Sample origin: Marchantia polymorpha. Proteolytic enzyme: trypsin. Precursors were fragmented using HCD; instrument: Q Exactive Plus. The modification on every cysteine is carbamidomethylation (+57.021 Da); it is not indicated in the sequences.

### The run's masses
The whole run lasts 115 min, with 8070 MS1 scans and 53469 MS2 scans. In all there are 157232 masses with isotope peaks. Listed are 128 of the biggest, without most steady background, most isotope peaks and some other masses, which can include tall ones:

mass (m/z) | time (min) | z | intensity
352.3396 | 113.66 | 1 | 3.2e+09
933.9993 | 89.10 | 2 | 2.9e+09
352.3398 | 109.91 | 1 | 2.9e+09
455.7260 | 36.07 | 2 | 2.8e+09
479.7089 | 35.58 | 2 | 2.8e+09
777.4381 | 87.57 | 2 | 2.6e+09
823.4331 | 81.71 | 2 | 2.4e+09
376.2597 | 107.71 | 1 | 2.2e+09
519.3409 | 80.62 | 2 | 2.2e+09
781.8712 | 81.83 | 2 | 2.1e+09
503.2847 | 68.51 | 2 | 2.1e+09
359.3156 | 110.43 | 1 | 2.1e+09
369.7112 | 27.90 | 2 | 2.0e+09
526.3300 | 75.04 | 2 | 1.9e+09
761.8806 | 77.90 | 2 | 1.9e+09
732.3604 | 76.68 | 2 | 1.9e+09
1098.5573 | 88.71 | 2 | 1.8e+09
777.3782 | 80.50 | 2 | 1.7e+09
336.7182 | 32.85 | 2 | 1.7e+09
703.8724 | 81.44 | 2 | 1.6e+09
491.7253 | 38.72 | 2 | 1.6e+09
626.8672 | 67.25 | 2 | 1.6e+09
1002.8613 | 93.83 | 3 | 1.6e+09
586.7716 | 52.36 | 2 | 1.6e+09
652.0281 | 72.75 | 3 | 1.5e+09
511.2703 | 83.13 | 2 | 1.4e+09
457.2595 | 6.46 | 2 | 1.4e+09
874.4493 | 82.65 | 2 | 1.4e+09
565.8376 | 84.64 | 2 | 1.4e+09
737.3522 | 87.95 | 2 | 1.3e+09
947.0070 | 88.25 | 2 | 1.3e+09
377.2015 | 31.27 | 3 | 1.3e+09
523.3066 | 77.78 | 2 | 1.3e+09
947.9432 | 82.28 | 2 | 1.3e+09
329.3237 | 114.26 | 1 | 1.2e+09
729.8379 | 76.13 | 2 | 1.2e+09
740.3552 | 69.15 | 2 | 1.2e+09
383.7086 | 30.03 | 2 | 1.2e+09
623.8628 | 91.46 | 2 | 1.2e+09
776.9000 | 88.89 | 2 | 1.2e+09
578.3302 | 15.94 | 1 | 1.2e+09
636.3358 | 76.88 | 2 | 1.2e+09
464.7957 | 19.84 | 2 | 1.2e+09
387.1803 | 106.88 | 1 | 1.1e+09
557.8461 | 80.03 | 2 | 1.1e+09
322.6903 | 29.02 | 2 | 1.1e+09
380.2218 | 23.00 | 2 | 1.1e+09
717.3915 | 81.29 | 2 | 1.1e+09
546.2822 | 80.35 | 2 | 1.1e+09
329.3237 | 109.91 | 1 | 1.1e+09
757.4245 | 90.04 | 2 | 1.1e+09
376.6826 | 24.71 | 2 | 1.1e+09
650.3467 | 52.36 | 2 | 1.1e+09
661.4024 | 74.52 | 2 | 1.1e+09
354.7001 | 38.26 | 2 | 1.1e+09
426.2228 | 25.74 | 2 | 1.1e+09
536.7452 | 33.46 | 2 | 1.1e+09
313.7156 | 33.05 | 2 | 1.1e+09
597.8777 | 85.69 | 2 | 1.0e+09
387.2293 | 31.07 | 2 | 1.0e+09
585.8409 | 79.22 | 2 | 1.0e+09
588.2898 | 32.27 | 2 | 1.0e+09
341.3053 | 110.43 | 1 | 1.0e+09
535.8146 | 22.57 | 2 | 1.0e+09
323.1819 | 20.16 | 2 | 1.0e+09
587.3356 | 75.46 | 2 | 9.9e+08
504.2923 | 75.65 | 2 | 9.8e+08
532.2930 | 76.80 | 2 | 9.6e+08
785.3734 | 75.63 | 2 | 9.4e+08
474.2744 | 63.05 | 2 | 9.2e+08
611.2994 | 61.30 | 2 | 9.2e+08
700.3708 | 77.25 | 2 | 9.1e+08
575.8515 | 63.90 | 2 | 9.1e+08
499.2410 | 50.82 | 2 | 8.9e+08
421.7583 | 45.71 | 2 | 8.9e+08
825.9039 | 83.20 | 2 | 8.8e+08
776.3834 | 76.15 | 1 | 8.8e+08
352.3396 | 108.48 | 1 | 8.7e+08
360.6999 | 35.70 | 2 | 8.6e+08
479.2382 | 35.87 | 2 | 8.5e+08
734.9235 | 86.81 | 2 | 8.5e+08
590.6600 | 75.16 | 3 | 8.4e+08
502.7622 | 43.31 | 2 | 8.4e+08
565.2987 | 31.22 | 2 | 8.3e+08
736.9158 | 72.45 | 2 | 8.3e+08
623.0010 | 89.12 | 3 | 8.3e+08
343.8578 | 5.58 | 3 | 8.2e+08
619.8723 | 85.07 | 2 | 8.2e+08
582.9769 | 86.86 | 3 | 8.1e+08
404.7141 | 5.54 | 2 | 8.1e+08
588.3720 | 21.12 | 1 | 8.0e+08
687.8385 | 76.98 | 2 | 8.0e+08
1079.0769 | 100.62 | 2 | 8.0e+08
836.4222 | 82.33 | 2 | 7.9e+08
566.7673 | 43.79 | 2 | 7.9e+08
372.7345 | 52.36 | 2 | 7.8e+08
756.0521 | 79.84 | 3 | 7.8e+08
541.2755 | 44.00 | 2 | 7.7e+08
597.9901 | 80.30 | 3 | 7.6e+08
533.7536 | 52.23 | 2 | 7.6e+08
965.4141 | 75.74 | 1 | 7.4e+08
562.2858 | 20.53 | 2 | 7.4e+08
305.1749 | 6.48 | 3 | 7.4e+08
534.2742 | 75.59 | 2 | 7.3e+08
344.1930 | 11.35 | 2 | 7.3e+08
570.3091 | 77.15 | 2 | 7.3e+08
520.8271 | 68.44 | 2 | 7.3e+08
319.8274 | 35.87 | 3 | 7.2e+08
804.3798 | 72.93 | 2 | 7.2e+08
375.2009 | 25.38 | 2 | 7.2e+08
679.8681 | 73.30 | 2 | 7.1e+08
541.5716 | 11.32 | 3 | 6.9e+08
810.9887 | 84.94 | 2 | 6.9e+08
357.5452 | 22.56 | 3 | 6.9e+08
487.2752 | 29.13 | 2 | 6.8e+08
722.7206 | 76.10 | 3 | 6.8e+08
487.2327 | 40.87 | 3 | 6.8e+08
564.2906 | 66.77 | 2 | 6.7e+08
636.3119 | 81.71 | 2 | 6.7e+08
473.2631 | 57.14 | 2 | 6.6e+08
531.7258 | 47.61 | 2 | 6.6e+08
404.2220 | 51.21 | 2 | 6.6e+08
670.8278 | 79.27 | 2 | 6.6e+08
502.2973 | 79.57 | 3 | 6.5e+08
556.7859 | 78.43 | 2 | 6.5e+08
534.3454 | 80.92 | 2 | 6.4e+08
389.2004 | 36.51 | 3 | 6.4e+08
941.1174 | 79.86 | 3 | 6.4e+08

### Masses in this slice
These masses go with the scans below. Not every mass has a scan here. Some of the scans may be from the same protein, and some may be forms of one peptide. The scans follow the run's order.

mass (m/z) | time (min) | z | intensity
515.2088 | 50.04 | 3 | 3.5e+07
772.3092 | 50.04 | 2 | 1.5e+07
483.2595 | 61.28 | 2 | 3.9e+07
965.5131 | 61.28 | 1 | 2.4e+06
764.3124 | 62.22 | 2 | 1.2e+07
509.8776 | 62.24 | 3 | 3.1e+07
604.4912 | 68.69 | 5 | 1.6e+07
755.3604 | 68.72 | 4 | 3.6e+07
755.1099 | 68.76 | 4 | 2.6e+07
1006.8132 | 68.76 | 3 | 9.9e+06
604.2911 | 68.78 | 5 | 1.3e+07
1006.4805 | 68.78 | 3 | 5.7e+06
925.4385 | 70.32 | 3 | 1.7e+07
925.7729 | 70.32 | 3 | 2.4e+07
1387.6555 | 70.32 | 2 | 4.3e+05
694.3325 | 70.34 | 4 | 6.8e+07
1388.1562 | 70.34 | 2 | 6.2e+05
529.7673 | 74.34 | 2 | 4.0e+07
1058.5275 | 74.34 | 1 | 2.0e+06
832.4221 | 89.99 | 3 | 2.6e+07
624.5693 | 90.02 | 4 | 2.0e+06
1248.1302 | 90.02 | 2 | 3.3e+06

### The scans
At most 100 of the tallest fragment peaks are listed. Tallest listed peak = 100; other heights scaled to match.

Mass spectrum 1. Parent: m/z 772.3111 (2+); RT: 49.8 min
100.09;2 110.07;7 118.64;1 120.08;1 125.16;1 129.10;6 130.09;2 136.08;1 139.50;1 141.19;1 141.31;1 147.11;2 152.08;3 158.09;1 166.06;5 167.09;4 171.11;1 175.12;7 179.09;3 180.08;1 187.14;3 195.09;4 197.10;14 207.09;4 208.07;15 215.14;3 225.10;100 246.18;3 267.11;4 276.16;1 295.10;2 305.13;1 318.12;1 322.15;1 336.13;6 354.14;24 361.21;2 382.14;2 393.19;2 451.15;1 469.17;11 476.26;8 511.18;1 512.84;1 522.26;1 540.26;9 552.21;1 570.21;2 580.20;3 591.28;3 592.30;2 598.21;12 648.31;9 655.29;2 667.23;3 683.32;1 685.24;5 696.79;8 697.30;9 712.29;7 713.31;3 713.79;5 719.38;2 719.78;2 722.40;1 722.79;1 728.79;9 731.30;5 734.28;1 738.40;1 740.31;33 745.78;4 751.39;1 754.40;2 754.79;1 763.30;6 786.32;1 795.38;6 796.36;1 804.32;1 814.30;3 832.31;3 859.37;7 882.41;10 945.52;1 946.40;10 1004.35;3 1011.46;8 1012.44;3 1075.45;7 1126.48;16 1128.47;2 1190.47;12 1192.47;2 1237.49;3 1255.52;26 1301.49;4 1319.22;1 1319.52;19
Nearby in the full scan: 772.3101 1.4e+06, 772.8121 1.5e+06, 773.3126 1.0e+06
Identified fragments: {"225.10": "b2", "740.31": "precursor-CH4SO 2+", "1255.52": "y11-CH4SO", "354.14": "b3", "1319.52": "y11", "1126.48": "y10-CH4SO", "197.10": "a2", "598.21": "b5", "1190.47": "y10", "469.17": "b4", "946.40": "y8", "882.41": "y8-CH4SO", "540.26": "y4", "648.31": "y6-CH4SO", "728.79": "y12 2+", "697.30": "y12-CH4SO 2+ iso1", "696.79": "y12-CH4SO 2+", "1011.46": "y9-CH4SO", "476.26": "y4-CH4SO", "175.12": "y1", "1075.45": "y9", "110.07": "Imm-H", "859.37": "y7", "336.13": "b3-H2O", "795.38": "y7-CH4SO", "763.30": "precursor-H2O 2+", "685.24": "b6", "267.11": "int. HE", "207.09": "b2-H2O", "1301.49": "y11-H2O", "667.23": "b6-H2O", "832.31": "b7", "814.30": "b7-H2O", "1004.35": "b9", "580.20": "b5-H2O", "570.21": "a5", "393.19": "y3", "719.78": "y12-H2O 2+", "382.14": "int. HED", "655.29": "y5", "804.32": "a7", "158.09": "y1-NH3", "322.15": "y2", "451.15": "b4-H2O", "120.08": "Imm-F", "305.13": "y2-NH3", "511.18": "int. HEDE"}
Possible peptides: {"SHEDESFGDFAM(+15.99)R": "99%"}

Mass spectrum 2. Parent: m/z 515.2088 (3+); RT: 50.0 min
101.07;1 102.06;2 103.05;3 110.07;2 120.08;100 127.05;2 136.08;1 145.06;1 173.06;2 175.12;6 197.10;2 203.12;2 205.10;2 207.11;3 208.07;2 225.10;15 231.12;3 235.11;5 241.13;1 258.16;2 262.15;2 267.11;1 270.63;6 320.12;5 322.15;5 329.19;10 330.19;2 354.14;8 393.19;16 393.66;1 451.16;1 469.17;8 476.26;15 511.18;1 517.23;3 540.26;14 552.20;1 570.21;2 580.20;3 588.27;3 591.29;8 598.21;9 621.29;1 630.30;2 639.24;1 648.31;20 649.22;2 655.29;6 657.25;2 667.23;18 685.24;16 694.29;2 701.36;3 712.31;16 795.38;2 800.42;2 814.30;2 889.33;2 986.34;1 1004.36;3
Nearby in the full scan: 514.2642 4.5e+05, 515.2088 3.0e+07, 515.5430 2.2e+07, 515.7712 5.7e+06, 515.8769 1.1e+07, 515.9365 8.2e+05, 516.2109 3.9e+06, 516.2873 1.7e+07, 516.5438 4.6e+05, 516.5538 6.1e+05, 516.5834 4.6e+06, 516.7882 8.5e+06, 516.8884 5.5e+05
The same neutral mass as scan 1, in a different charge state and at about the same time. Shared peaks include scan 1's b5, b6, b9, y1, y2, y3, y4 and y5.
Identified fragments: {"120.08": "Imm-F", "648.31": "y6-CH4SO", "667.23": "b6-H2O", "393.19": "y3", "685.24": "b6", "712.31": "y6", "476.26": "y4-CH4SO", "225.10": "b2", "540.26": "y4", "329.19": "y3-CH4SO", "598.21": "b5", "591.29": "y5-CH4SO", "469.17": "b4", "354.14": "b3", "270.63": "y4 2+", "175.12": "y1", "655.29": "y5", "322.15": "y2", "235.11": "int. SF", "320.12": "int. FGD", "207.11": "int. SF-CO", "1004.36": "b9", "580.20": "b5-H2O", "110.07": "Imm-H", "258.16": "y2-CH4SO", "795.38": "y7-CH4SO", "173.06": "int. GD", "205.10": "int. FG", "814.30": "b7-H2O", "197.10": "y3 2+", "570.21": "a5", "694.29": "y6-H2O", "889.33": "b8", "657.25": "a6", "102.06": "Imm-E", "511.18": "int. HEDE", "267.11": "int. HE", "986.34": "b9-H2O", "451.16": "b4-H2O", "145.06": "int. GD-CO"}
Possible peptides: {"SHEDESFGDFAM(+15.99)R": "99%"}

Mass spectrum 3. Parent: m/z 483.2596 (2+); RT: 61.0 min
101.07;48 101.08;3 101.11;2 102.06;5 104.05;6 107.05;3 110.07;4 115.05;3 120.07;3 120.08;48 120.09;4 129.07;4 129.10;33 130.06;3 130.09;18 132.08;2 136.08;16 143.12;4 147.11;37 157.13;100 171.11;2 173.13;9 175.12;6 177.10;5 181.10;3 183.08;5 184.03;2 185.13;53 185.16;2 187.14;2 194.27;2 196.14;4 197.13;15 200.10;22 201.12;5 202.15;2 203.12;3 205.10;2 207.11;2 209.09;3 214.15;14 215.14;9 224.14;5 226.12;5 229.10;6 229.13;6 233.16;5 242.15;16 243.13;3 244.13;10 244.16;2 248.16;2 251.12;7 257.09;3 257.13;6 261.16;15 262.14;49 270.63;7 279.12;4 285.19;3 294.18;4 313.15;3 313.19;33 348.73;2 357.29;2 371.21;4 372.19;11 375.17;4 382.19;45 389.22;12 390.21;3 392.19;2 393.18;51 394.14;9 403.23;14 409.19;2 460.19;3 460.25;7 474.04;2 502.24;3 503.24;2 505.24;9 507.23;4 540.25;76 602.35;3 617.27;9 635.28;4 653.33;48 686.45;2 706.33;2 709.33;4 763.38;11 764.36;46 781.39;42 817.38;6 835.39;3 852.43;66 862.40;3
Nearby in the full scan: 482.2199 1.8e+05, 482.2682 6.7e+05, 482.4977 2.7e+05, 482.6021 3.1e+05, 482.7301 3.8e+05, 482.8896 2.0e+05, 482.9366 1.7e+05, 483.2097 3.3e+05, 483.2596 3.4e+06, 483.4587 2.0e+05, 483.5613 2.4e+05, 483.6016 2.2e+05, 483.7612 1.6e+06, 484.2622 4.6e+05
Identified fragments: {"157.13": "a2", "540.25": "y4", "852.43": "y7", "185.13": "b2", "393.18": "y3", "262.14": "y2", "653.33": "y5", "120.08": "Imm-F", "101.07": "Imm-Q", "764.36": "y6-NH3", "382.19": "y6-H2O 2+", "781.39": "y6", "147.11": "y1", "129.10": "y1-H2O", "313.19": "b3", "200.10": "int. AQ", "130.09": "y1-NH3", "242.15": "int. QI", "261.16": "int. IF", "214.15": "int. QI-CO", "389.22": "int. QIF", "763.38": "y6-H2O", "244.13": "y2-H2O", "394.14": "int. FMD", "270.63": "y4 2+", "251.12": "int. FM-CO", "460.25": "int. AQIF", "104.05": "Imm-M", "233.16": "int. IF-CO", "507.23": "int. IFMD", "279.12": "int. FM", "375.17": "y3-H2O", "285.19": "a3", "101.11": "Imm-K"}
Possible peptides: {"LAQIFMDK": "99%"}

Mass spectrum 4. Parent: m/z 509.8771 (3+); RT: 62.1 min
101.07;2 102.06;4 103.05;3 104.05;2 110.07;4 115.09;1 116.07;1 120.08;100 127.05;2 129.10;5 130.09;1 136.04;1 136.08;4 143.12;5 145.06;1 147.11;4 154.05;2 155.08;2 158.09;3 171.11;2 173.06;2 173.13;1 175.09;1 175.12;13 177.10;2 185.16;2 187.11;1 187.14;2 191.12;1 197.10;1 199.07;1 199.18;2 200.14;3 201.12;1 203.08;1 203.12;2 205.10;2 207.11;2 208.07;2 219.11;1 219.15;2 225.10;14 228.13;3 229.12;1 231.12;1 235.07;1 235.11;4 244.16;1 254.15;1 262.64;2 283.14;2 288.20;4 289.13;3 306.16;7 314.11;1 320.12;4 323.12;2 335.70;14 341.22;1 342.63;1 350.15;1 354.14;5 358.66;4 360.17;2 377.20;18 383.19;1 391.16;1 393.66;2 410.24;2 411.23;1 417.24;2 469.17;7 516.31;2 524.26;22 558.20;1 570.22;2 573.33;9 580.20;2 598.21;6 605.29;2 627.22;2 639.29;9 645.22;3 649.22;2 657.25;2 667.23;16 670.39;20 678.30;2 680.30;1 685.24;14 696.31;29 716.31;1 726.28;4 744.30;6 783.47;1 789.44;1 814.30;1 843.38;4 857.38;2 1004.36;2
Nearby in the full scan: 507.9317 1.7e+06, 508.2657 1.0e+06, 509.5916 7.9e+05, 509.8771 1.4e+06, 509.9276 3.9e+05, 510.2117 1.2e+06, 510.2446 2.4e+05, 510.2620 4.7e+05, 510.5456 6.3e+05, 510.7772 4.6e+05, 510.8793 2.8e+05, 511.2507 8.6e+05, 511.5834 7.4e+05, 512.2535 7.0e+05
Compared with scan 2, the neutral mass is about 16.00 Da lighter. Recurring here: that scan's b2, b3, b4, b5, b6, b9 and y1. Shifted by that mass, divided by the ion's charge: scan 2's y2 to 306.16, y3 to 377.20, y4 to 524.26, y4 2+ to 262.64, y5 to 639.29.
Identified fragments: {"120.08": "Imm-F", "696.31": "y6", "524.26": "y4", "377.20": "y3", "667.23": "b6-H2O", "685.24": "b6", "225.10": "b2", "175.12": "y1", "639.29": "y5", "306.16": "y2", "469.17": "b4", "598.21": "b5", "354.14": "b3", "320.12": "int. FGD", "110.07": "Imm-H", "235.11": "int. SF", "102.06": "Imm-E", "843.38": "y7", "289.13": "y2-NH3", "158.09": "y1-NH3", "207.11": "int. SF-CO", "262.64": "y4 2+", "1004.36": "b9", "678.30": "y6-H2O", "360.17": "y3-NH3", "580.20": "b5-H2O", "104.05": "Imm-M", "657.25": "a6", "177.10": "int. FG-CO", "570.22": "a5", "205.10": "int. FG", "173.06": "int. GD", "391.16": "int. GDFA", "814.30": "b7-H2O", "145.06": "int. GD-CO", "219.11": "int. FA", "175.09": "int. AM-CO", "191.12": "int. FA-CO", "197.10": "a2", "203.08": "int. AM"}
Possible peptides: {"SHEDESFGDFAMR": "99%"}

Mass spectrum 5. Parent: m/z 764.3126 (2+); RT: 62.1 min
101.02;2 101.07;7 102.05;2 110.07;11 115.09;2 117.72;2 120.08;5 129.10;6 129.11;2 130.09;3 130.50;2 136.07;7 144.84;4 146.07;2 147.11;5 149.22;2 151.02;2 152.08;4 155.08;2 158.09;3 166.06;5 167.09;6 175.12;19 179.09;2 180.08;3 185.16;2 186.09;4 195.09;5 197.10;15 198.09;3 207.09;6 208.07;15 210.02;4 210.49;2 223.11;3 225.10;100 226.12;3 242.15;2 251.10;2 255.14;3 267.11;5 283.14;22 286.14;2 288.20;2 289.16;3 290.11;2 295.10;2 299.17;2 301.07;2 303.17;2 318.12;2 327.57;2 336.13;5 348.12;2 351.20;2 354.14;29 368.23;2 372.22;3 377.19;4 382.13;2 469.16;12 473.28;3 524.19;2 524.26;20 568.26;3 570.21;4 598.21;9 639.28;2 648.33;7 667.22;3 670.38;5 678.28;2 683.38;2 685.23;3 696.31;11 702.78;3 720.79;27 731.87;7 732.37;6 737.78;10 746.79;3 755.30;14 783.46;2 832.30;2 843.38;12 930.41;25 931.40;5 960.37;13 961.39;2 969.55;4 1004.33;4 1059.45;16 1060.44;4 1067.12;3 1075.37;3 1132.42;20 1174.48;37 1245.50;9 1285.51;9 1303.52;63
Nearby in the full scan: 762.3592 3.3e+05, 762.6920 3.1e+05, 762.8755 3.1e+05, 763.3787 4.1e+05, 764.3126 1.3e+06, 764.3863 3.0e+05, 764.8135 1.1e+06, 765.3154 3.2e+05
The same neutral mass as scan 4, at another charge and at about the same time. The peaks in common include that scan's b5, b6, y1, y3, y4, y5, y6 and y7.
Identified fragments: {"225.10": "b2", "1303.52": "y11", "1174.48": "y10", "354.14": "b3", "720.79": "y12 2+", "930.41": "y8", "524.26": "y4", "175.12": "y1", "1059.45": "y9", "197.10": "a2", "755.30": "precursor-H2O 2+", "843.38": "y7", "469.16": "b4", "696.31": "y6", "110.07": "Imm-H", "598.21": "b5", "1285.51": "y11-H2O", "207.09": "b2-H2O", "336.13": "b3-H2O", "120.08": "Imm-F", "267.11": "int. HE", "377.19": "y3", "667.22": "b6-H2O", "158.09": "y1-NH3", "685.23": "b6", "639.28": "y5", "832.30": "b7", "102.05": "Imm-E"}
Possible peptides: {"SHEDESFGDFAMR": "99%"}

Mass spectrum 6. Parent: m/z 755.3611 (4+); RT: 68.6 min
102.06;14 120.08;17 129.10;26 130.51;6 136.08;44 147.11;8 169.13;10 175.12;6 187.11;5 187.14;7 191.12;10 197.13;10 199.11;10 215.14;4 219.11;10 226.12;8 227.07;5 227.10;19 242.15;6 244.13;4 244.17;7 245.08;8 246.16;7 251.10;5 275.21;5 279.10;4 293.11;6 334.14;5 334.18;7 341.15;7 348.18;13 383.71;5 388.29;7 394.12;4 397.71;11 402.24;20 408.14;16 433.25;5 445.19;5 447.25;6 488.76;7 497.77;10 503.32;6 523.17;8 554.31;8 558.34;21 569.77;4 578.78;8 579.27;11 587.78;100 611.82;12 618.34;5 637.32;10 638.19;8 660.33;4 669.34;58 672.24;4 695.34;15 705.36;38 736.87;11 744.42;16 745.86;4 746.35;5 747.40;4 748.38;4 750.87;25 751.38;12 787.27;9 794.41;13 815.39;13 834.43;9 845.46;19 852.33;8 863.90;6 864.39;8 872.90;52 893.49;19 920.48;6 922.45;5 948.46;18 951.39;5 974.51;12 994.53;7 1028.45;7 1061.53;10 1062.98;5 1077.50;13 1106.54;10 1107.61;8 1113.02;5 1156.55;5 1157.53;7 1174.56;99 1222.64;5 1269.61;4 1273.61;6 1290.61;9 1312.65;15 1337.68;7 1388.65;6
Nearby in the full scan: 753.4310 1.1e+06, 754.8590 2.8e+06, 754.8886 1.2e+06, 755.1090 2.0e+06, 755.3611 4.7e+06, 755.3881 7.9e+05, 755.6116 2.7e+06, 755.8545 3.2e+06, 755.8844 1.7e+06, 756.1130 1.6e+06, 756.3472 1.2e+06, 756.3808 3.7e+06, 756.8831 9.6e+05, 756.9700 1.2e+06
Identified fragments: {"587.78": "y10 2+", "1174.56": "y10", "669.34": "b12 2+", "872.90": "b15 2+", "136.08": "Imm-Y", "129.10": "y1-H2O", "750.87": "b13 2+", "893.49": "b8", "227.10": "b2-NH3", "948.46": "y8", "408.14": "int. DYE", "695.34": "b6", "102.06": "Imm-E", "348.18": "b6 2+", "794.41": "b7", "1077.50": "y9", "815.39": "b14 2+", "611.82": "b11 2+", "579.27": "y10-NH3 2+", "397.71": "b7 2+", "637.32": "y11 2+", "497.77": "b9 2+", "169.13": "int. VP-CO", "197.13": "int. VP", "834.43": "y7", "245.08": "int. ED", "147.11": "y1", "864.39": "b15-NH3 2+", "523.17": "int. DDYE", "578.78": "y10-H2O 2+", "226.12": "b2-H2O", "1107.61": "b10", "554.31": "b10 2+", "1157.53": "y10-NH3", "187.14": "int. TI-CO", "341.15": "int. PEN", "388.29": "y3", "1337.68": "b12", "994.53": "b9", "488.76": "b9-H2O 2+", "863.90": "b15-H2O 2+", "1273.61": "y11", "1388.65": "y12", "293.11": "int. YE", "447.25": "b8 2+", "445.19": "int. TIDD", "922.45": "b16 2+", "275.21": "y2", "1222.64": "b11", "227.07": "int. ED-H2O", "1156.55": "y10-H2O", "251.10": "int. DY-CO", "1062.98": "y18 2+", "618.34": "y5", "244.13": "b2", "394.12": "int. DDY", "660.33": "b12-H2O 2+", "672.24": "int. PENSED", "279.10": "int. DY", "215.14": "int. TI"}
Possible peptides: {"DKLNSHVVTIDDYEDVPENSEDDLKK picked at isotope +1": "98%"}

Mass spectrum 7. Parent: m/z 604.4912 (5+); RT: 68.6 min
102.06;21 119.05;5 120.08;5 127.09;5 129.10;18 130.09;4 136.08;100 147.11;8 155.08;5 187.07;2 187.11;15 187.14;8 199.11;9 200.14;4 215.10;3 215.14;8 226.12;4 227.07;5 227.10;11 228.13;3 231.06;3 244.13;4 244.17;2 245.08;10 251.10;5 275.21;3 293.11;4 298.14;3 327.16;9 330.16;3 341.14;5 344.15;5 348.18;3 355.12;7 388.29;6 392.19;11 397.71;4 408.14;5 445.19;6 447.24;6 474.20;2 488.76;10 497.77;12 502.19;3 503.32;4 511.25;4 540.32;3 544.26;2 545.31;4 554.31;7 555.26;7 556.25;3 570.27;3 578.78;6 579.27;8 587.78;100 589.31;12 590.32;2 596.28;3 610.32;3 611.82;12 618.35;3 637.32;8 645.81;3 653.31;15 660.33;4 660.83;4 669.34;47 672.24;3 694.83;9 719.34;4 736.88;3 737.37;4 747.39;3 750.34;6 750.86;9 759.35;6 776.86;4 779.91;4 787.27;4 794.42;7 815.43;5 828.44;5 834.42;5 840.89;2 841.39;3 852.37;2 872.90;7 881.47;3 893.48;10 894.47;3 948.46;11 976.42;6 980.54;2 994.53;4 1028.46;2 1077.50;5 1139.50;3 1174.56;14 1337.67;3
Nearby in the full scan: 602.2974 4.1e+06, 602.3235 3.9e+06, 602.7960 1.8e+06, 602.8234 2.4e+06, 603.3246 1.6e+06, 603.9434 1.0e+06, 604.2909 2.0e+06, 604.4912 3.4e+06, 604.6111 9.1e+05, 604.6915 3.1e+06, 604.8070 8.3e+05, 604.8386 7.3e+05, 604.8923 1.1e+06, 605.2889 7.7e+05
Identified fragments: {"136.08": "Imm-Y", "587.78": "y10 2+", "669.34": "b12 2+", "102.06": "Imm-E", "129.10": "y1-H2O", "187.11": "int. DV-CO", "1174.56": "y10", "497.77": "b9 2+", "611.82": "b11 2+", "227.10": "b2-NH3", "392.19": "y10 3+", "948.46": "y8", "893.48": "b8", "488.76": "b9-H2O 2+", "245.08": "int. ED", "694.83": "y12 2+", "637.32": "y11 2+", "215.14": "int. TI", "579.27": "y10-NH3 2+", "147.11": "y1", "187.14": "int. TI-CO", "794.42": "b7", "554.31": "b10 2+", "872.90": "b15 2+", "759.35": "y13 2+", "445.19": "int. TIDD", "447.24": "b8 2+", "578.78": "y10-H2O 2+", "750.34": "y13-H2O 2+", "388.29": "y3", "834.42": "y7", "227.07": "int. ED-H2O", "408.14": "int. DYE", "1077.50": "y9", "341.14": "int. PEN", "344.15": "int. IDD", "397.71": "b7 2+", "200.14": "int. LN-CO", "226.12": "b2-H2O", "545.31": "b10-H2O 2+", "130.09": "y1-NH3", "293.11": "int. YE", "660.83": "b12-NH3 2+", "244.13": "b2", "994.53": "b9", "660.33": "b12-H2O 2+", "503.32": "y4", "275.21": "y2", "330.16": "int. TID", "228.13": "int. LN", "672.24": "int. PENSED", "1337.67": "b12", "215.10": "int. DV", "841.39": "y14 2+ iso1", "618.35": "y5", "747.39": "y6", "348.18": "b6 2+", "231.06": "int. DD", "840.89": "y14 2+"}
Possible peptides: {"DKLNSHVVTIDDYEDVPENSEDDLKK picked at isotope +1": "99%"}

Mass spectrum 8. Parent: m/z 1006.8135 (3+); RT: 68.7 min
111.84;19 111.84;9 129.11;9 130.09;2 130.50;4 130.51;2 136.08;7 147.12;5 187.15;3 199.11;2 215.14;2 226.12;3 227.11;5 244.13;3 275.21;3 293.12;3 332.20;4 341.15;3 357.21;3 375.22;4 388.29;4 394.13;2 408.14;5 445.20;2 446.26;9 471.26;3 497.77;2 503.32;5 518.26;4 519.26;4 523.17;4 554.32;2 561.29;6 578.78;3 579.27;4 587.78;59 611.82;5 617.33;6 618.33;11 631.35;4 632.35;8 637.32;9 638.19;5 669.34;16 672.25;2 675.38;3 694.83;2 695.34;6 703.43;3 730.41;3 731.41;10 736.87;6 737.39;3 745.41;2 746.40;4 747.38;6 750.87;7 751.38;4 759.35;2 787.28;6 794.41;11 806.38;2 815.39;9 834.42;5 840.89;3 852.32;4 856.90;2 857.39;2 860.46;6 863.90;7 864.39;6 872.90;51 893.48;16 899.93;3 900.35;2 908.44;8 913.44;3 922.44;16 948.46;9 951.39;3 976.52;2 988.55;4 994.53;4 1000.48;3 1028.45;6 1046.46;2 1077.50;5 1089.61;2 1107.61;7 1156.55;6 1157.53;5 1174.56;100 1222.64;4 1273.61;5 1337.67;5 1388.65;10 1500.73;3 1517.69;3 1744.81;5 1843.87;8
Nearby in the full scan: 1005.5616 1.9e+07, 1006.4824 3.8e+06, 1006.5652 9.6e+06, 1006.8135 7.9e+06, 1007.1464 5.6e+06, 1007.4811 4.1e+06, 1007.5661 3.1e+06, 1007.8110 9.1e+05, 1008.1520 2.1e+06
Identified fragments: {"1174.56": "y10", "587.78": "y10 2+", "872.90": "b15 2+", "669.34": "b12 2+", "922.44": "b16 2+", "893.48": "b8", "794.41": "b7", "1388.65": "y12", "815.39": "b14 2+", "637.32": "y11 2+", "948.46": "y8", "1843.87": "b16", "1107.61": "b10", "750.87": "b13 2+", "863.90": "b15-H2O 2+", "695.34": "b6", "864.39": "b15-NH3 2+", "1156.55": "y10-H2O", "408.14": "int. DYE", "1744.81": "b15", "1337.67": "b12", "1157.53": "y10-NH3", "1077.50": "y9", "503.32": "y4", "611.82": "b11 2+", "1273.61": "y11", "834.42": "y7", "523.17": "int. DDYE", "579.27": "y10-NH3 2+", "994.53": "b9", "1222.64": "b11", "388.29": "y3", "1517.69": "y13", "913.44": "b16-H2O 2+", "578.78": "y10-H2O 2+", "341.15": "int. PEN", "471.26": "b4", "1500.73": "b13", "1000.48": "precursor-H2O 3+", "840.89": "y14 2+", "357.21": "b3", "394.13": "int. DDY", "497.77": "b9 2+", "694.83": "y12 2+", "1089.61": "b10-H2O", "806.38": "b14-H2O 2+", "759.35": "y13 2+", "672.25": "int. PENSED", "554.32": "b10 2+", "976.52": "b9-H2O"}
Possible peptides: {"DKLNSHVVTIDDYEDVPENSEDDLKK picked at isotope +1": "99%"}

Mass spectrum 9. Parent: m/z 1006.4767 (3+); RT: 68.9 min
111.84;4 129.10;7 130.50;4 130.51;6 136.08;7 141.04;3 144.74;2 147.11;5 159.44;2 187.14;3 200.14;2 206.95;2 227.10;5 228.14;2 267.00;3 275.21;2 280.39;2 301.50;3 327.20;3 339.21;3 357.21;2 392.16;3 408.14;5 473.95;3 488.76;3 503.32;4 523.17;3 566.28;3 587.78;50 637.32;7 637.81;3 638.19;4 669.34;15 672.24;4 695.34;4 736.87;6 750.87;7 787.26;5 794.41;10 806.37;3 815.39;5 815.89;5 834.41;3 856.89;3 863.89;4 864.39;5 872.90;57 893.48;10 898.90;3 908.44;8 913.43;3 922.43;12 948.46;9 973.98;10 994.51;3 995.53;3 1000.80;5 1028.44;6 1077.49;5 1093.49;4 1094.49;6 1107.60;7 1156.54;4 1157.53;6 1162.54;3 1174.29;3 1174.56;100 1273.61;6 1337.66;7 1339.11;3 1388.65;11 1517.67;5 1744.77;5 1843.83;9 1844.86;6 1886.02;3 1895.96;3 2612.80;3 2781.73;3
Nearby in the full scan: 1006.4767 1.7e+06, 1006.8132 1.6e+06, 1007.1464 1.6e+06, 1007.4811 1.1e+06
Identified fragments: {"1174.56": "y10", "872.90": "b15 2+", "587.78": "y10 2+", "669.34": "b12 2+", "922.43": "b16 2+", "1388.65": "y12", "893.48": "b8", "794.41": "b7", "948.46": "y8", "129.10": "y1-H2O", "136.08": "Imm-Y", "1337.66": "b12", "637.32": "y11 2+", "1107.60": "b10", "750.87": "b13 2+", "1273.61": "y11", "1157.53": "y10-NH3", "1744.77": "b15", "815.89": "b14 2+ iso1", "227.10": "b2-NH3", "1517.67": "y13", "864.39": "b15-NH3 2+", "408.14": "int. DYE", "147.11": "y1", "815.39": "b14 2+", "1077.49": "y9", "1000.80": "precursor-NH3 3+", "1156.54": "y10-H2O", "695.34": "b6", "503.32": "y4", "863.89": "b15-H2O 2+", "672.24": "int. PENSED", "523.17": "int. DDYE", "834.41": "y7", "913.43": "b16-H2O 2+", "339.21": "b3-H2O", "806.37": "b14-H2O 2+", "488.76": "b9-H2O 2+", "200.14": "int. LN-CO", "275.21": "y2", "357.21": "b3", "228.14": "int. LN"}
Possible peptides: {"DKLNSHVVTIDDYEDVPENSEDDLKK": "99%"}

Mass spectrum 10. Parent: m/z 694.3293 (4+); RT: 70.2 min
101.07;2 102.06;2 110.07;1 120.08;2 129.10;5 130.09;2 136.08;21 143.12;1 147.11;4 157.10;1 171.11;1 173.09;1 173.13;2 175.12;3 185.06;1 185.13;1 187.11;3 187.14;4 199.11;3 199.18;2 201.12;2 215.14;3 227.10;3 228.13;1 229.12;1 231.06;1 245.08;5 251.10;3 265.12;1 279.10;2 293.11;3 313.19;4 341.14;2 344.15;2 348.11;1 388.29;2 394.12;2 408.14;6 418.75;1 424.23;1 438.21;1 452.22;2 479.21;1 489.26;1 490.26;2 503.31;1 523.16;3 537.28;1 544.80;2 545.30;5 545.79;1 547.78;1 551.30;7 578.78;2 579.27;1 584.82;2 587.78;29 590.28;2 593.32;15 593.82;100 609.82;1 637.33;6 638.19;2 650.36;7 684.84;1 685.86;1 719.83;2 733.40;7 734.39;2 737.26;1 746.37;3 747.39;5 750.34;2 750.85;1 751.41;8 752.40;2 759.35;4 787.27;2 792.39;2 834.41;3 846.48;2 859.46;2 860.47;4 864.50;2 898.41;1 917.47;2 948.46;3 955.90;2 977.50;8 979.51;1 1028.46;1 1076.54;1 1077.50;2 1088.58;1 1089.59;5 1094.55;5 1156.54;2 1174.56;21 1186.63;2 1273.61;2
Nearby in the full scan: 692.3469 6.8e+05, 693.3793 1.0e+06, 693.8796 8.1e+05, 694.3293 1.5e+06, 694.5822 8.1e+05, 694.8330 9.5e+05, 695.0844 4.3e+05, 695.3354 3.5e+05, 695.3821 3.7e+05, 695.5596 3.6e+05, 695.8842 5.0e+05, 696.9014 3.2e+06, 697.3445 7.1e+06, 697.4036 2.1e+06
Relative to scan 9, the neutral mass is about 243.12 Da lighter. Shared peaks include that scan's y4, y7, y8, y9, y10, y10 2+, y11 and y11 2+. Shifted by that mass: scan 9's b6 to 452.22 (b4 here), b7 to 551.30 (b5 here), b8 to 650.36 (b6 here), b10 to 864.50 (b8 here), b12 to 1094.55 (b10 here).
Identified fragments: {"587.78": "y10 2+", "136.08": "Imm-Y", "1174.56": "y10", "751.41": "b7", "733.40": "b7-H2O", "650.36": "b6", "551.30": "b5", "637.33": "y11 2+", "408.14": "int. DYE", "747.39": "y6", "129.10": "y1-H2O", "1094.55": "b10", "147.11": "y1", "759.35": "y13 2+", "948.46": "y8", "834.41": "y7", "523.16": "int. DDYE", "344.15": "int. IDD", "750.34": "y13-H2O 2+", "452.22": "b4", "846.48": "b8-H2O", "1077.50": "y9", "102.06": "Imm-E", "734.39": "b7-NH3", "578.78": "y10-H2O 2+", "955.90": "y16 2+", "1273.61": "y11", "341.14": "int. PEN", "394.12": "int. DDY", "1156.54": "y10-H2O", "130.09": "y1-NH3", "388.29": "y3", "490.26": "b9 2+", "864.50": "b8", "503.31": "y4", "579.27": "y10-NH3 2+", "750.85": "y13-NH3 2+", "979.51": "b9", "547.78": "b10 2+", "1076.54": "b10-H2O", "898.41": "y15 2+", "228.13": "b2", "424.23": "b8-NH3 2+", "438.21": "int. NSHV", "110.07": "Imm-H"}
Possible peptides: {"LNSHVVTIDDYEDVPENSEDDLKK": "99%"}

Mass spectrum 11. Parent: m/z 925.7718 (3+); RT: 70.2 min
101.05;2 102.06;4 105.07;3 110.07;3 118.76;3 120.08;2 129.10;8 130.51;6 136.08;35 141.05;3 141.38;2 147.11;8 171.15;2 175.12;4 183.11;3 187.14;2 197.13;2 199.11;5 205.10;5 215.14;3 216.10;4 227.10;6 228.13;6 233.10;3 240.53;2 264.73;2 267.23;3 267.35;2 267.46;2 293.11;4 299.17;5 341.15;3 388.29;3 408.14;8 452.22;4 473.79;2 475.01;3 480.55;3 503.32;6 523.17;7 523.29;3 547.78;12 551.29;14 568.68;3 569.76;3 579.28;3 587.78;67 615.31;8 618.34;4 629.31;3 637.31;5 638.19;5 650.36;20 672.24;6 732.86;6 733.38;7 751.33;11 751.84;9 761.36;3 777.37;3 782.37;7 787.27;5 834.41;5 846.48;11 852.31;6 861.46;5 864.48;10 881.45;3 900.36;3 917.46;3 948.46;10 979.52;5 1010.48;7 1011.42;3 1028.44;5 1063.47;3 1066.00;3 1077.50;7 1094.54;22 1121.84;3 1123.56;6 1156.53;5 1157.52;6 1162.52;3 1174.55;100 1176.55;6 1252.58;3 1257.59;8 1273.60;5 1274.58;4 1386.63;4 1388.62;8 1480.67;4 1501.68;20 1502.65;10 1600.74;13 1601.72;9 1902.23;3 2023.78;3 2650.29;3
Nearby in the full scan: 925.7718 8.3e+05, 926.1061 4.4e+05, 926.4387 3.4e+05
Identified fragments: {"1174.55": "y10", "587.78": "y10 2+", "136.08": "Imm-Y", "1094.54": "b10", "1501.68": "b13", "650.36": "b6", "551.29": "b5", "1600.74": "b14", "547.78": "b10 2+", "846.48": "b8-H2O", "948.46": "y8", "129.10": "y1-H2O", "408.14": "int. DYE", "147.11": "y1", "1077.50": "y9", "523.17": "int. DDYE", "228.13": "b2", "227.10": "int. PE", "1157.52": "y10-NH3", "503.32": "y4", "1156.53": "y10-H2O", "979.52": "b9", "834.41": "y7", "637.31": "y11 2+", "199.11": "int. PE-CO", "618.34": "y5", "102.06": "Imm-E", "452.22": "b4", "293.11": "int. YE", "523.29": "a5", "629.31": "b11 2+", "215.14": "int. TI", "110.07": "Imm-H", "388.29": "y3", "341.15": "int. PEN", "187.14": "int. TI-CO", "197.13": "int. VP"}
Possible peptides: {"LNSHVVTIDDYEDVPENSEDDLKK picked at isotope +1": "99%"}

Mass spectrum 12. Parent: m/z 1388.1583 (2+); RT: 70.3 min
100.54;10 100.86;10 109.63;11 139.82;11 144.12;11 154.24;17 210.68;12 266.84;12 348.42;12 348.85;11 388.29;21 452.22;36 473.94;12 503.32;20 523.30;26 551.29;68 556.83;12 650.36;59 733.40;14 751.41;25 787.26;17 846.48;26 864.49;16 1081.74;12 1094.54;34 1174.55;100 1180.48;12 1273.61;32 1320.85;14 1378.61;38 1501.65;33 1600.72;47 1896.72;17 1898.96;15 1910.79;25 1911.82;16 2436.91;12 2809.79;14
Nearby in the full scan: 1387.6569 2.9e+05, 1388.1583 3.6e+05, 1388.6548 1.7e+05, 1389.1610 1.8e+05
Identified fragments: {"1174.55": "y10", "551.29": "b5", "650.36": "b6", "452.22": "b4", "1094.54": "b10", "1501.65": "b13", "1273.61": "y11", "846.48": "b8-H2O", "523.30": "a5", "751.41": "b7", "1910.79": "y16", "388.29": "y3", "503.32": "y4", "864.49": "b8", "733.40": "b7-H2O"}
Possible peptides: {"LNSHVVTIDDYEDVPENSEDDLKK picked at isotope +1": "90%"}

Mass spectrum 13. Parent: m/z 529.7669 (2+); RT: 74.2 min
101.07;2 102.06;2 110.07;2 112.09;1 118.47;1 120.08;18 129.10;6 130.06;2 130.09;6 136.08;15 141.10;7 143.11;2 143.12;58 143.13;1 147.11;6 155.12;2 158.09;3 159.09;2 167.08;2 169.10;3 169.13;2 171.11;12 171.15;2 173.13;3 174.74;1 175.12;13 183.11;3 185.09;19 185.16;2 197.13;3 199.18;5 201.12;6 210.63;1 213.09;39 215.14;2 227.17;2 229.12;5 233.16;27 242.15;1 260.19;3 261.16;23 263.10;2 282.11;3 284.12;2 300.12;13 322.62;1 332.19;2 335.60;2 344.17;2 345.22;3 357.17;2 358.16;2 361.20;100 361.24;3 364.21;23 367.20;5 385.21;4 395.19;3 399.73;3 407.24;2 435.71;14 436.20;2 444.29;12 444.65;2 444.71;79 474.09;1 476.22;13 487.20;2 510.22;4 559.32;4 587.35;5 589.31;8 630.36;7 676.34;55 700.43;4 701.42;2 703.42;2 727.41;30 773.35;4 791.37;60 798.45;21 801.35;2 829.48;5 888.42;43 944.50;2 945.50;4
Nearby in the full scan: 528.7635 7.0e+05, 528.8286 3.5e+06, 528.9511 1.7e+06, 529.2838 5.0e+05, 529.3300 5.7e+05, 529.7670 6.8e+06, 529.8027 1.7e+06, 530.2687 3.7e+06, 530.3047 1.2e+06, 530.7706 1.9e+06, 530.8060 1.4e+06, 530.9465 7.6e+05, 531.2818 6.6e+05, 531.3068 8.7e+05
Identified fragments: {"361.20": "y2", "444.71": "y7 2+", "791.37": "y6", "143.12": "a2", "676.34": "y5", "888.42": "y7", "213.09": "int. PD", "185.09": "int. PD-CO", "435.71": "y7-H2O 2+", "175.12": "y1", "476.22": "y3", "300.12": "int. PDS", "171.11": "b2", "589.31": "y4", "201.12": "int. SI", "229.12": "int. ID", "773.35": "y6-H2O", "173.13": "int. SI-CO", "183.11": "int. SI-H2O", "282.11": "int. PDS-H2O", "158.09": "y1-NH3", "159.09": "Imm-W", "344.17": "y2-NH3", "112.09": "Imm-R-NH3"}
Possible peptides: {"GLPDSIDWR": "99%"}

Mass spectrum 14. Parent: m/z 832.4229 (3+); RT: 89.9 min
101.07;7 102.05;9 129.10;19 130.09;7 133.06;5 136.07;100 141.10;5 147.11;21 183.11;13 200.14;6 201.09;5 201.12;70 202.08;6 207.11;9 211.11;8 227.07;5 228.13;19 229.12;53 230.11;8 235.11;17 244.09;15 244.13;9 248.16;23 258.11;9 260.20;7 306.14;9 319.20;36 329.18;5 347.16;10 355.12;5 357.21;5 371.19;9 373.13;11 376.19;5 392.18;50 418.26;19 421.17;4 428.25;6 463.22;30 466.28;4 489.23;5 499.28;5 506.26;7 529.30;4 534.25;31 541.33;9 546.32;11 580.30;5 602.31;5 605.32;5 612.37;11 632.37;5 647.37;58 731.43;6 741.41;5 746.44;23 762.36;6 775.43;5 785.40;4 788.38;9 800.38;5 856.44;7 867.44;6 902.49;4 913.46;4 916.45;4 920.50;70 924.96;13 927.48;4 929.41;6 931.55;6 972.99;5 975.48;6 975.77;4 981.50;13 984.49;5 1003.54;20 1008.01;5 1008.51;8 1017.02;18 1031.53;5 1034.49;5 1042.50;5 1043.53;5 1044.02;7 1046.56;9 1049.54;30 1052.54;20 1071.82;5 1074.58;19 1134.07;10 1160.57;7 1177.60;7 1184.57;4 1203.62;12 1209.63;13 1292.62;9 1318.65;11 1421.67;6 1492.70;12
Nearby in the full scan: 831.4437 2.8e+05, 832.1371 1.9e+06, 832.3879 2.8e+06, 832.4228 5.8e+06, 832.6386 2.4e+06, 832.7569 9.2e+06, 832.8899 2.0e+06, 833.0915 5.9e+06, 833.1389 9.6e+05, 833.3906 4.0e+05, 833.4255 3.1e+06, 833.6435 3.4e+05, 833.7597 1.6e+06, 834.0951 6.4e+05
Identified fragments: {"136.07": "Imm-Y", "201.12": "a2", "920.50": "y9", "647.37": "y6", "229.12": "b2", "392.18": "b3", "319.20": "y3", "534.25": "b5", "463.22": "b4", "1049.54": "y10", "248.16": "y2", "746.44": "y7", "147.11": "y1", "1003.54": "b9", "1052.54": "y20 2+", "228.13": "int. QV", "129.10": "y1-H2O", "418.26": "y4", "1074.58": "b10", "1017.02": "y19 2+", "235.11": "int. YA", "244.09": "int. DQ", "981.50": "y18 2+", "1203.62": "b11", "1492.70": "y14", "1318.65": "b12", "546.32": "y5", "373.13": "int. EDQ", "1134.07": "y21 2+", "258.11": "int. QE", "788.38": "b14 2+", "207.11": "int. YA-CO", "244.13": "int. DK", "306.14": "int. YAA", "371.19": "int. AALD", "102.05": "Imm-E", "1292.62": "y12", "211.11": "b2-H2O", "230.11": "int. TQ", "1008.51": "y19-NH3 2+", "506.26": "a5", "101.07": "Imm-Q", "1177.60": "y11", "130.09": "y1-NH3", "1044.02": "y20-NH3 2+", "1160.57": "y11-NH3", "867.44": "y16 2+", "200.14": "int. QV-CO", "428.25": "int. ALDK", "1421.67": "y13", "762.36": "b7", "329.18": "int. VTQ", "602.31": "b11 2+", "972.99": "y18-NH3 2+", "580.30": "y11-H2O 2+", "357.21": "int. LDK", "1043.53": "y20-H2O 2+", "201.09": "int. AE", "1008.01": "y19-H2O 2+", "1031.53": "y10-H2O", "355.12": "int. EDQ-H2O", "529.30": "y5-NH3", "916.45": "y17-NH3 2+", "902.49": "y9-H2O"}
Possible peptides: {"DLYAALDKIAEDQESSVTQVATK": "99%"}

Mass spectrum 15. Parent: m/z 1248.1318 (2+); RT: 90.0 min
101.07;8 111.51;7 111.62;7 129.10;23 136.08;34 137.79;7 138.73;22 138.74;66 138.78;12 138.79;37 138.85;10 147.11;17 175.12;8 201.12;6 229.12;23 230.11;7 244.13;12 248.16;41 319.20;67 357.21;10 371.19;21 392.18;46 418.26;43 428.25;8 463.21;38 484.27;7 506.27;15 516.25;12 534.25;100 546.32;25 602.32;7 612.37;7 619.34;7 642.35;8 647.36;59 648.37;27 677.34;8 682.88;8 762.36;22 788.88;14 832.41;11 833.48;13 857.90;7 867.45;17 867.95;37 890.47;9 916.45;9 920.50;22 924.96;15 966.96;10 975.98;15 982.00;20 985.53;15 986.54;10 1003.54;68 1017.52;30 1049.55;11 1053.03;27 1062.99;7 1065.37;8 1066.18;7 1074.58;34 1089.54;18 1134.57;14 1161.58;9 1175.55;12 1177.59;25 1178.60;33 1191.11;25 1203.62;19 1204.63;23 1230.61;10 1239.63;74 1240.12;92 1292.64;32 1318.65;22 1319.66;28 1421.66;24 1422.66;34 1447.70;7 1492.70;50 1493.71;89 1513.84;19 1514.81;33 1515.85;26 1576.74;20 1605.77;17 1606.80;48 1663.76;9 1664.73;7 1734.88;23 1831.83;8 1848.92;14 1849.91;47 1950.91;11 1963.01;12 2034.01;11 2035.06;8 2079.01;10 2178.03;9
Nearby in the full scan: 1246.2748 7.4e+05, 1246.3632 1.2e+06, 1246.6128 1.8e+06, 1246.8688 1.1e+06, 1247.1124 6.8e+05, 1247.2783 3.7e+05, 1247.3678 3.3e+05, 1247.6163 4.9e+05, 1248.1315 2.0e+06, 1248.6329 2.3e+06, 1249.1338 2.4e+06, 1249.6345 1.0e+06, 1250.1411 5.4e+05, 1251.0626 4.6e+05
The same neutral mass as scan 14, at another charge and at about the same time. Recurring here: that scan's y5, y9, y10, y11, y12, y13, y14 and y16 2+.
Identified fragments: {"534.25": "b5", "1493.71": "y14 iso1", "1239.63": "precursor-NH3 2+", "1003.54": "b9", "319.20": "y3", "1492.70": "y14", "392.18": "b3", "418.26": "y4", "248.16": "y2", "463.21": "b4", "136.08": "Imm-Y", "1422.66": "y13 iso1", "1074.58": "b10", "1178.60": "y11 iso1", "1292.64": "y12", "1319.66": "b12 iso1", "546.32": "y5", "1177.59": "y11", "1421.66": "y13", "129.10": "y1-H2O", "1204.63": "b11 iso1", "229.12": "b2", "762.36": "b7", "1318.65": "b12", "920.50": "y9", "371.19": "int. AALD", "1203.62": "b11", "867.45": "y16 2+", "147.11": "y1", "1605.77": "y15", "985.53": "b9-H2O", "833.48": "y8", "244.13": "int. DK", "516.25": "b5-H2O", "1049.55": "y10", "357.21": "int. LDK", "966.96": "b18-NH3 2+", "916.45": "b17-NH3 2+", "890.47": "b8", "101.07": "Imm-Q", "428.25": "int. ALDK", "1831.83": "b17-NH3", "230.11": "int. TQ", "602.32": "b11 2+", "201.12": "a2"}
Possible peptides: {"DLYAALDKIAEDQESSVTQVATK": "99%"}

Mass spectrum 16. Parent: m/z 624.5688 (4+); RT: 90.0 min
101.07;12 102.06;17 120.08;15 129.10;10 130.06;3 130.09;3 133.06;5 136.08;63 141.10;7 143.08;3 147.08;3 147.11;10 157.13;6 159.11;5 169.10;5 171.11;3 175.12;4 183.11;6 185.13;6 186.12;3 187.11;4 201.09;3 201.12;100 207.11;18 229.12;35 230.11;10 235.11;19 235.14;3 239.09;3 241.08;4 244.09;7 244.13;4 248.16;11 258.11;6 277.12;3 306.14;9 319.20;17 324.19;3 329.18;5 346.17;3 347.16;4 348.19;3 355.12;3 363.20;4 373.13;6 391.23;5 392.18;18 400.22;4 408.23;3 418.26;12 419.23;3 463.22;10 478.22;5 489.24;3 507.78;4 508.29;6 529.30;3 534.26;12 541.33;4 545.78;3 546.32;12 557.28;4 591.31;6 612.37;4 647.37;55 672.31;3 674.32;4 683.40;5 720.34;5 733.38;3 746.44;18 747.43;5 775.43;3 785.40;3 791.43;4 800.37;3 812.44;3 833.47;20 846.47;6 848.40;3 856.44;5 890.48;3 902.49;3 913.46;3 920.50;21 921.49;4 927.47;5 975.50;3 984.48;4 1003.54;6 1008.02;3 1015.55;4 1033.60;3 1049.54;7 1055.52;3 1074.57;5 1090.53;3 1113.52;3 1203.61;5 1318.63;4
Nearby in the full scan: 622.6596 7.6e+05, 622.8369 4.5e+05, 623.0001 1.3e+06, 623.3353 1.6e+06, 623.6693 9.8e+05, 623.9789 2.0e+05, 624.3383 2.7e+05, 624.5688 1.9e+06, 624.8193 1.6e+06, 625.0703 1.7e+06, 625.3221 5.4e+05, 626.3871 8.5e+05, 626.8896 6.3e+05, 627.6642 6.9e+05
Same neutral mass as scan 14, in a different charge state and at about the same time. Shared peaks include scan 14's y2, y3, y4, y5, y6, y7, y9 and y10.
Identified fragments: {"201.12": "a2", "136.08": "Imm-Y", "647.37": "y6", "229.12": "b2", "920.50": "y9", "833.47": "y8", "235.11": "int. YA", "746.44": "y7", "207.11": "int. YA-CO", "392.18": "b3", "102.06": "Imm-E", "319.20": "y3", "418.26": "y4", "534.26": "b5", "101.07": "Imm-Q", "546.32": "y5", "248.16": "y2", "463.22": "b4", "147.11": "y1", "129.10": "y1-H2O", "230.11": "int. TQ", "306.14": "int. YAA", "244.09": "int. DQ", "1049.54": "y10", "185.13": "int. AL", "157.13": "int. AL-CO", "1003.54": "b9", "258.11": "int. QE", "373.13": "int. EDQ", "159.11": "int. SV-CO", "329.18": "int. VTQ", "1074.57": "b10", "169.10": "int. SV-H2O", "1203.61": "b11", "244.13": "int. DK", "187.11": "int. SV", "400.22": "int. TQVA", "348.19": "int. LYA", "171.11": "int. VA", "902.49": "y9-H2O", "143.08": "int. AA", "130.09": "y1-NH3", "355.12": "int. EDQ-H2O", "201.09": "int. AE", "529.30": "y5-NH3", "1008.02": "y19-H2O 2+", "408.23": "y8-H2O 2+", "419.23": "int. LYAA", "324.19": "y6 2+"}
Possible peptides: {"DLYAALDKIAEDQESSVTQVATK": "99%"}

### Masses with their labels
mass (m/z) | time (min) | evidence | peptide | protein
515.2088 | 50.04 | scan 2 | SHEDESFGDFAM(+15.99)R | assimilatory sulfite reductase (ferredoxin) (A0A176W3K7)
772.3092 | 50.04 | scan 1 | SHEDESFGDFAM(+15.99)R | assimilatory sulfite reductase (ferredoxin) (A0A176W3K7)
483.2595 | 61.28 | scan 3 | LAQIFMDK | assimilatory sulfite reductase (ferredoxin) (A0A176W3K7)
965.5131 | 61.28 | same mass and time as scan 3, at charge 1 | LAQIFMDK | assimilatory sulfite reductase (ferredoxin) (A0A176W3K7)
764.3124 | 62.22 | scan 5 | SHEDESFGDFAMR | assimilatory sulfite reductase (ferredoxin) (A0A176W3K7)
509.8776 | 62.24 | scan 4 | SHEDESFGDFAMR | assimilatory sulfite reductase (ferredoxin) (A0A176W3K7)
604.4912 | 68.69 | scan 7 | DKLNSHVVTIDDYEDVPENSEDDLKK picked at isotope +1 | Granulins domain-containing protein (A0A176WIZ1)
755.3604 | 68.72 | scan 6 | DKLNSHVVTIDDYEDVPENSEDDLKK picked at isotope +1 | Granulins domain-containing protein (A0A176WIZ1)
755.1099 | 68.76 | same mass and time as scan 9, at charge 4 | DKLNSHVVTIDDYEDVPENSEDDLKK | Granulins domain-containing protein (A0A176WIZ1)
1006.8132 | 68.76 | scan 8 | DKLNSHVVTIDDYEDVPENSEDDLKK picked at isotope +1 | Granulins domain-containing protein (A0A176WIZ1)
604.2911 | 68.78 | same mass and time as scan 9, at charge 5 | DKLNSHVVTIDDYEDVPENSEDDLKK | Granulins domain-containing protein (A0A176WIZ1)
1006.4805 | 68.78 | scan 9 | DKLNSHVVTIDDYEDVPENSEDDLKK | Granulins domain-containing protein (A0A176WIZ1)
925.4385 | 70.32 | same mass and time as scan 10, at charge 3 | LNSHVVTIDDYEDVPENSEDDLKK | Granulins domain-containing protein (A0A176WIZ1)
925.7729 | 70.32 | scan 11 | LNSHVVTIDDYEDVPENSEDDLKK picked at isotope +1 | Granulins domain-containing protein (A0A176WIZ1)
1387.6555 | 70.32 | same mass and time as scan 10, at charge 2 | LNSHVVTIDDYEDVPENSEDDLKK | Granulins domain-containing protein (A0A176WIZ1)
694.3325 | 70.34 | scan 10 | LNSHVVTIDDYEDVPENSEDDLKK | Granulins domain-containing protein (A0A176WIZ1)
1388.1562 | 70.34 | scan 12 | LNSHVVTIDDYEDVPENSEDDLKK picked at isotope +1 | Granulins domain-containing protein (A0A176WIZ1)
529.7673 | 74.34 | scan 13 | GLPDSIDWR | Granulins domain-containing protein (A0A176WIZ1)
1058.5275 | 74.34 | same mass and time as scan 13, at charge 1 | GLPDSIDWR | Granulins domain-containing protein (A0A176WIZ1)
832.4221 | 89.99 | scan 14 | DLYAALDKIAEDQESSVTQVATK | assimilatory sulfite reductase (ferredoxin) (A0A176W3K7)
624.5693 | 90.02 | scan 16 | DLYAALDKIAEDQESSVTQVATK | assimilatory sulfite reductase (ferredoxin) (A0A176W3K7)
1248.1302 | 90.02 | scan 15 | DLYAALDKIAEDQESSVTQVATK | assimilatory sulfite reductase (ferredoxin) (A0A176W3K7)

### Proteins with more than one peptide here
- Scans 1, 2, 3, 4, 5, 14, 15 and 16: 3 peptides of assimilatory sulfite reductase (ferredoxin) (AXG93_2520s1130, A0A176W3K7). These scans cover residues 696-703, 725-737 and 769-791 of its 804 residues.
- Scans 6, 7, 8, 9, 10, 11, 12 and 13: 3 peptides of Granulins domain-containing protein (AXG93_1409s1010, A0A176WIZ1). These scans cover residues 130-138 and 230-255 of its 470 residues.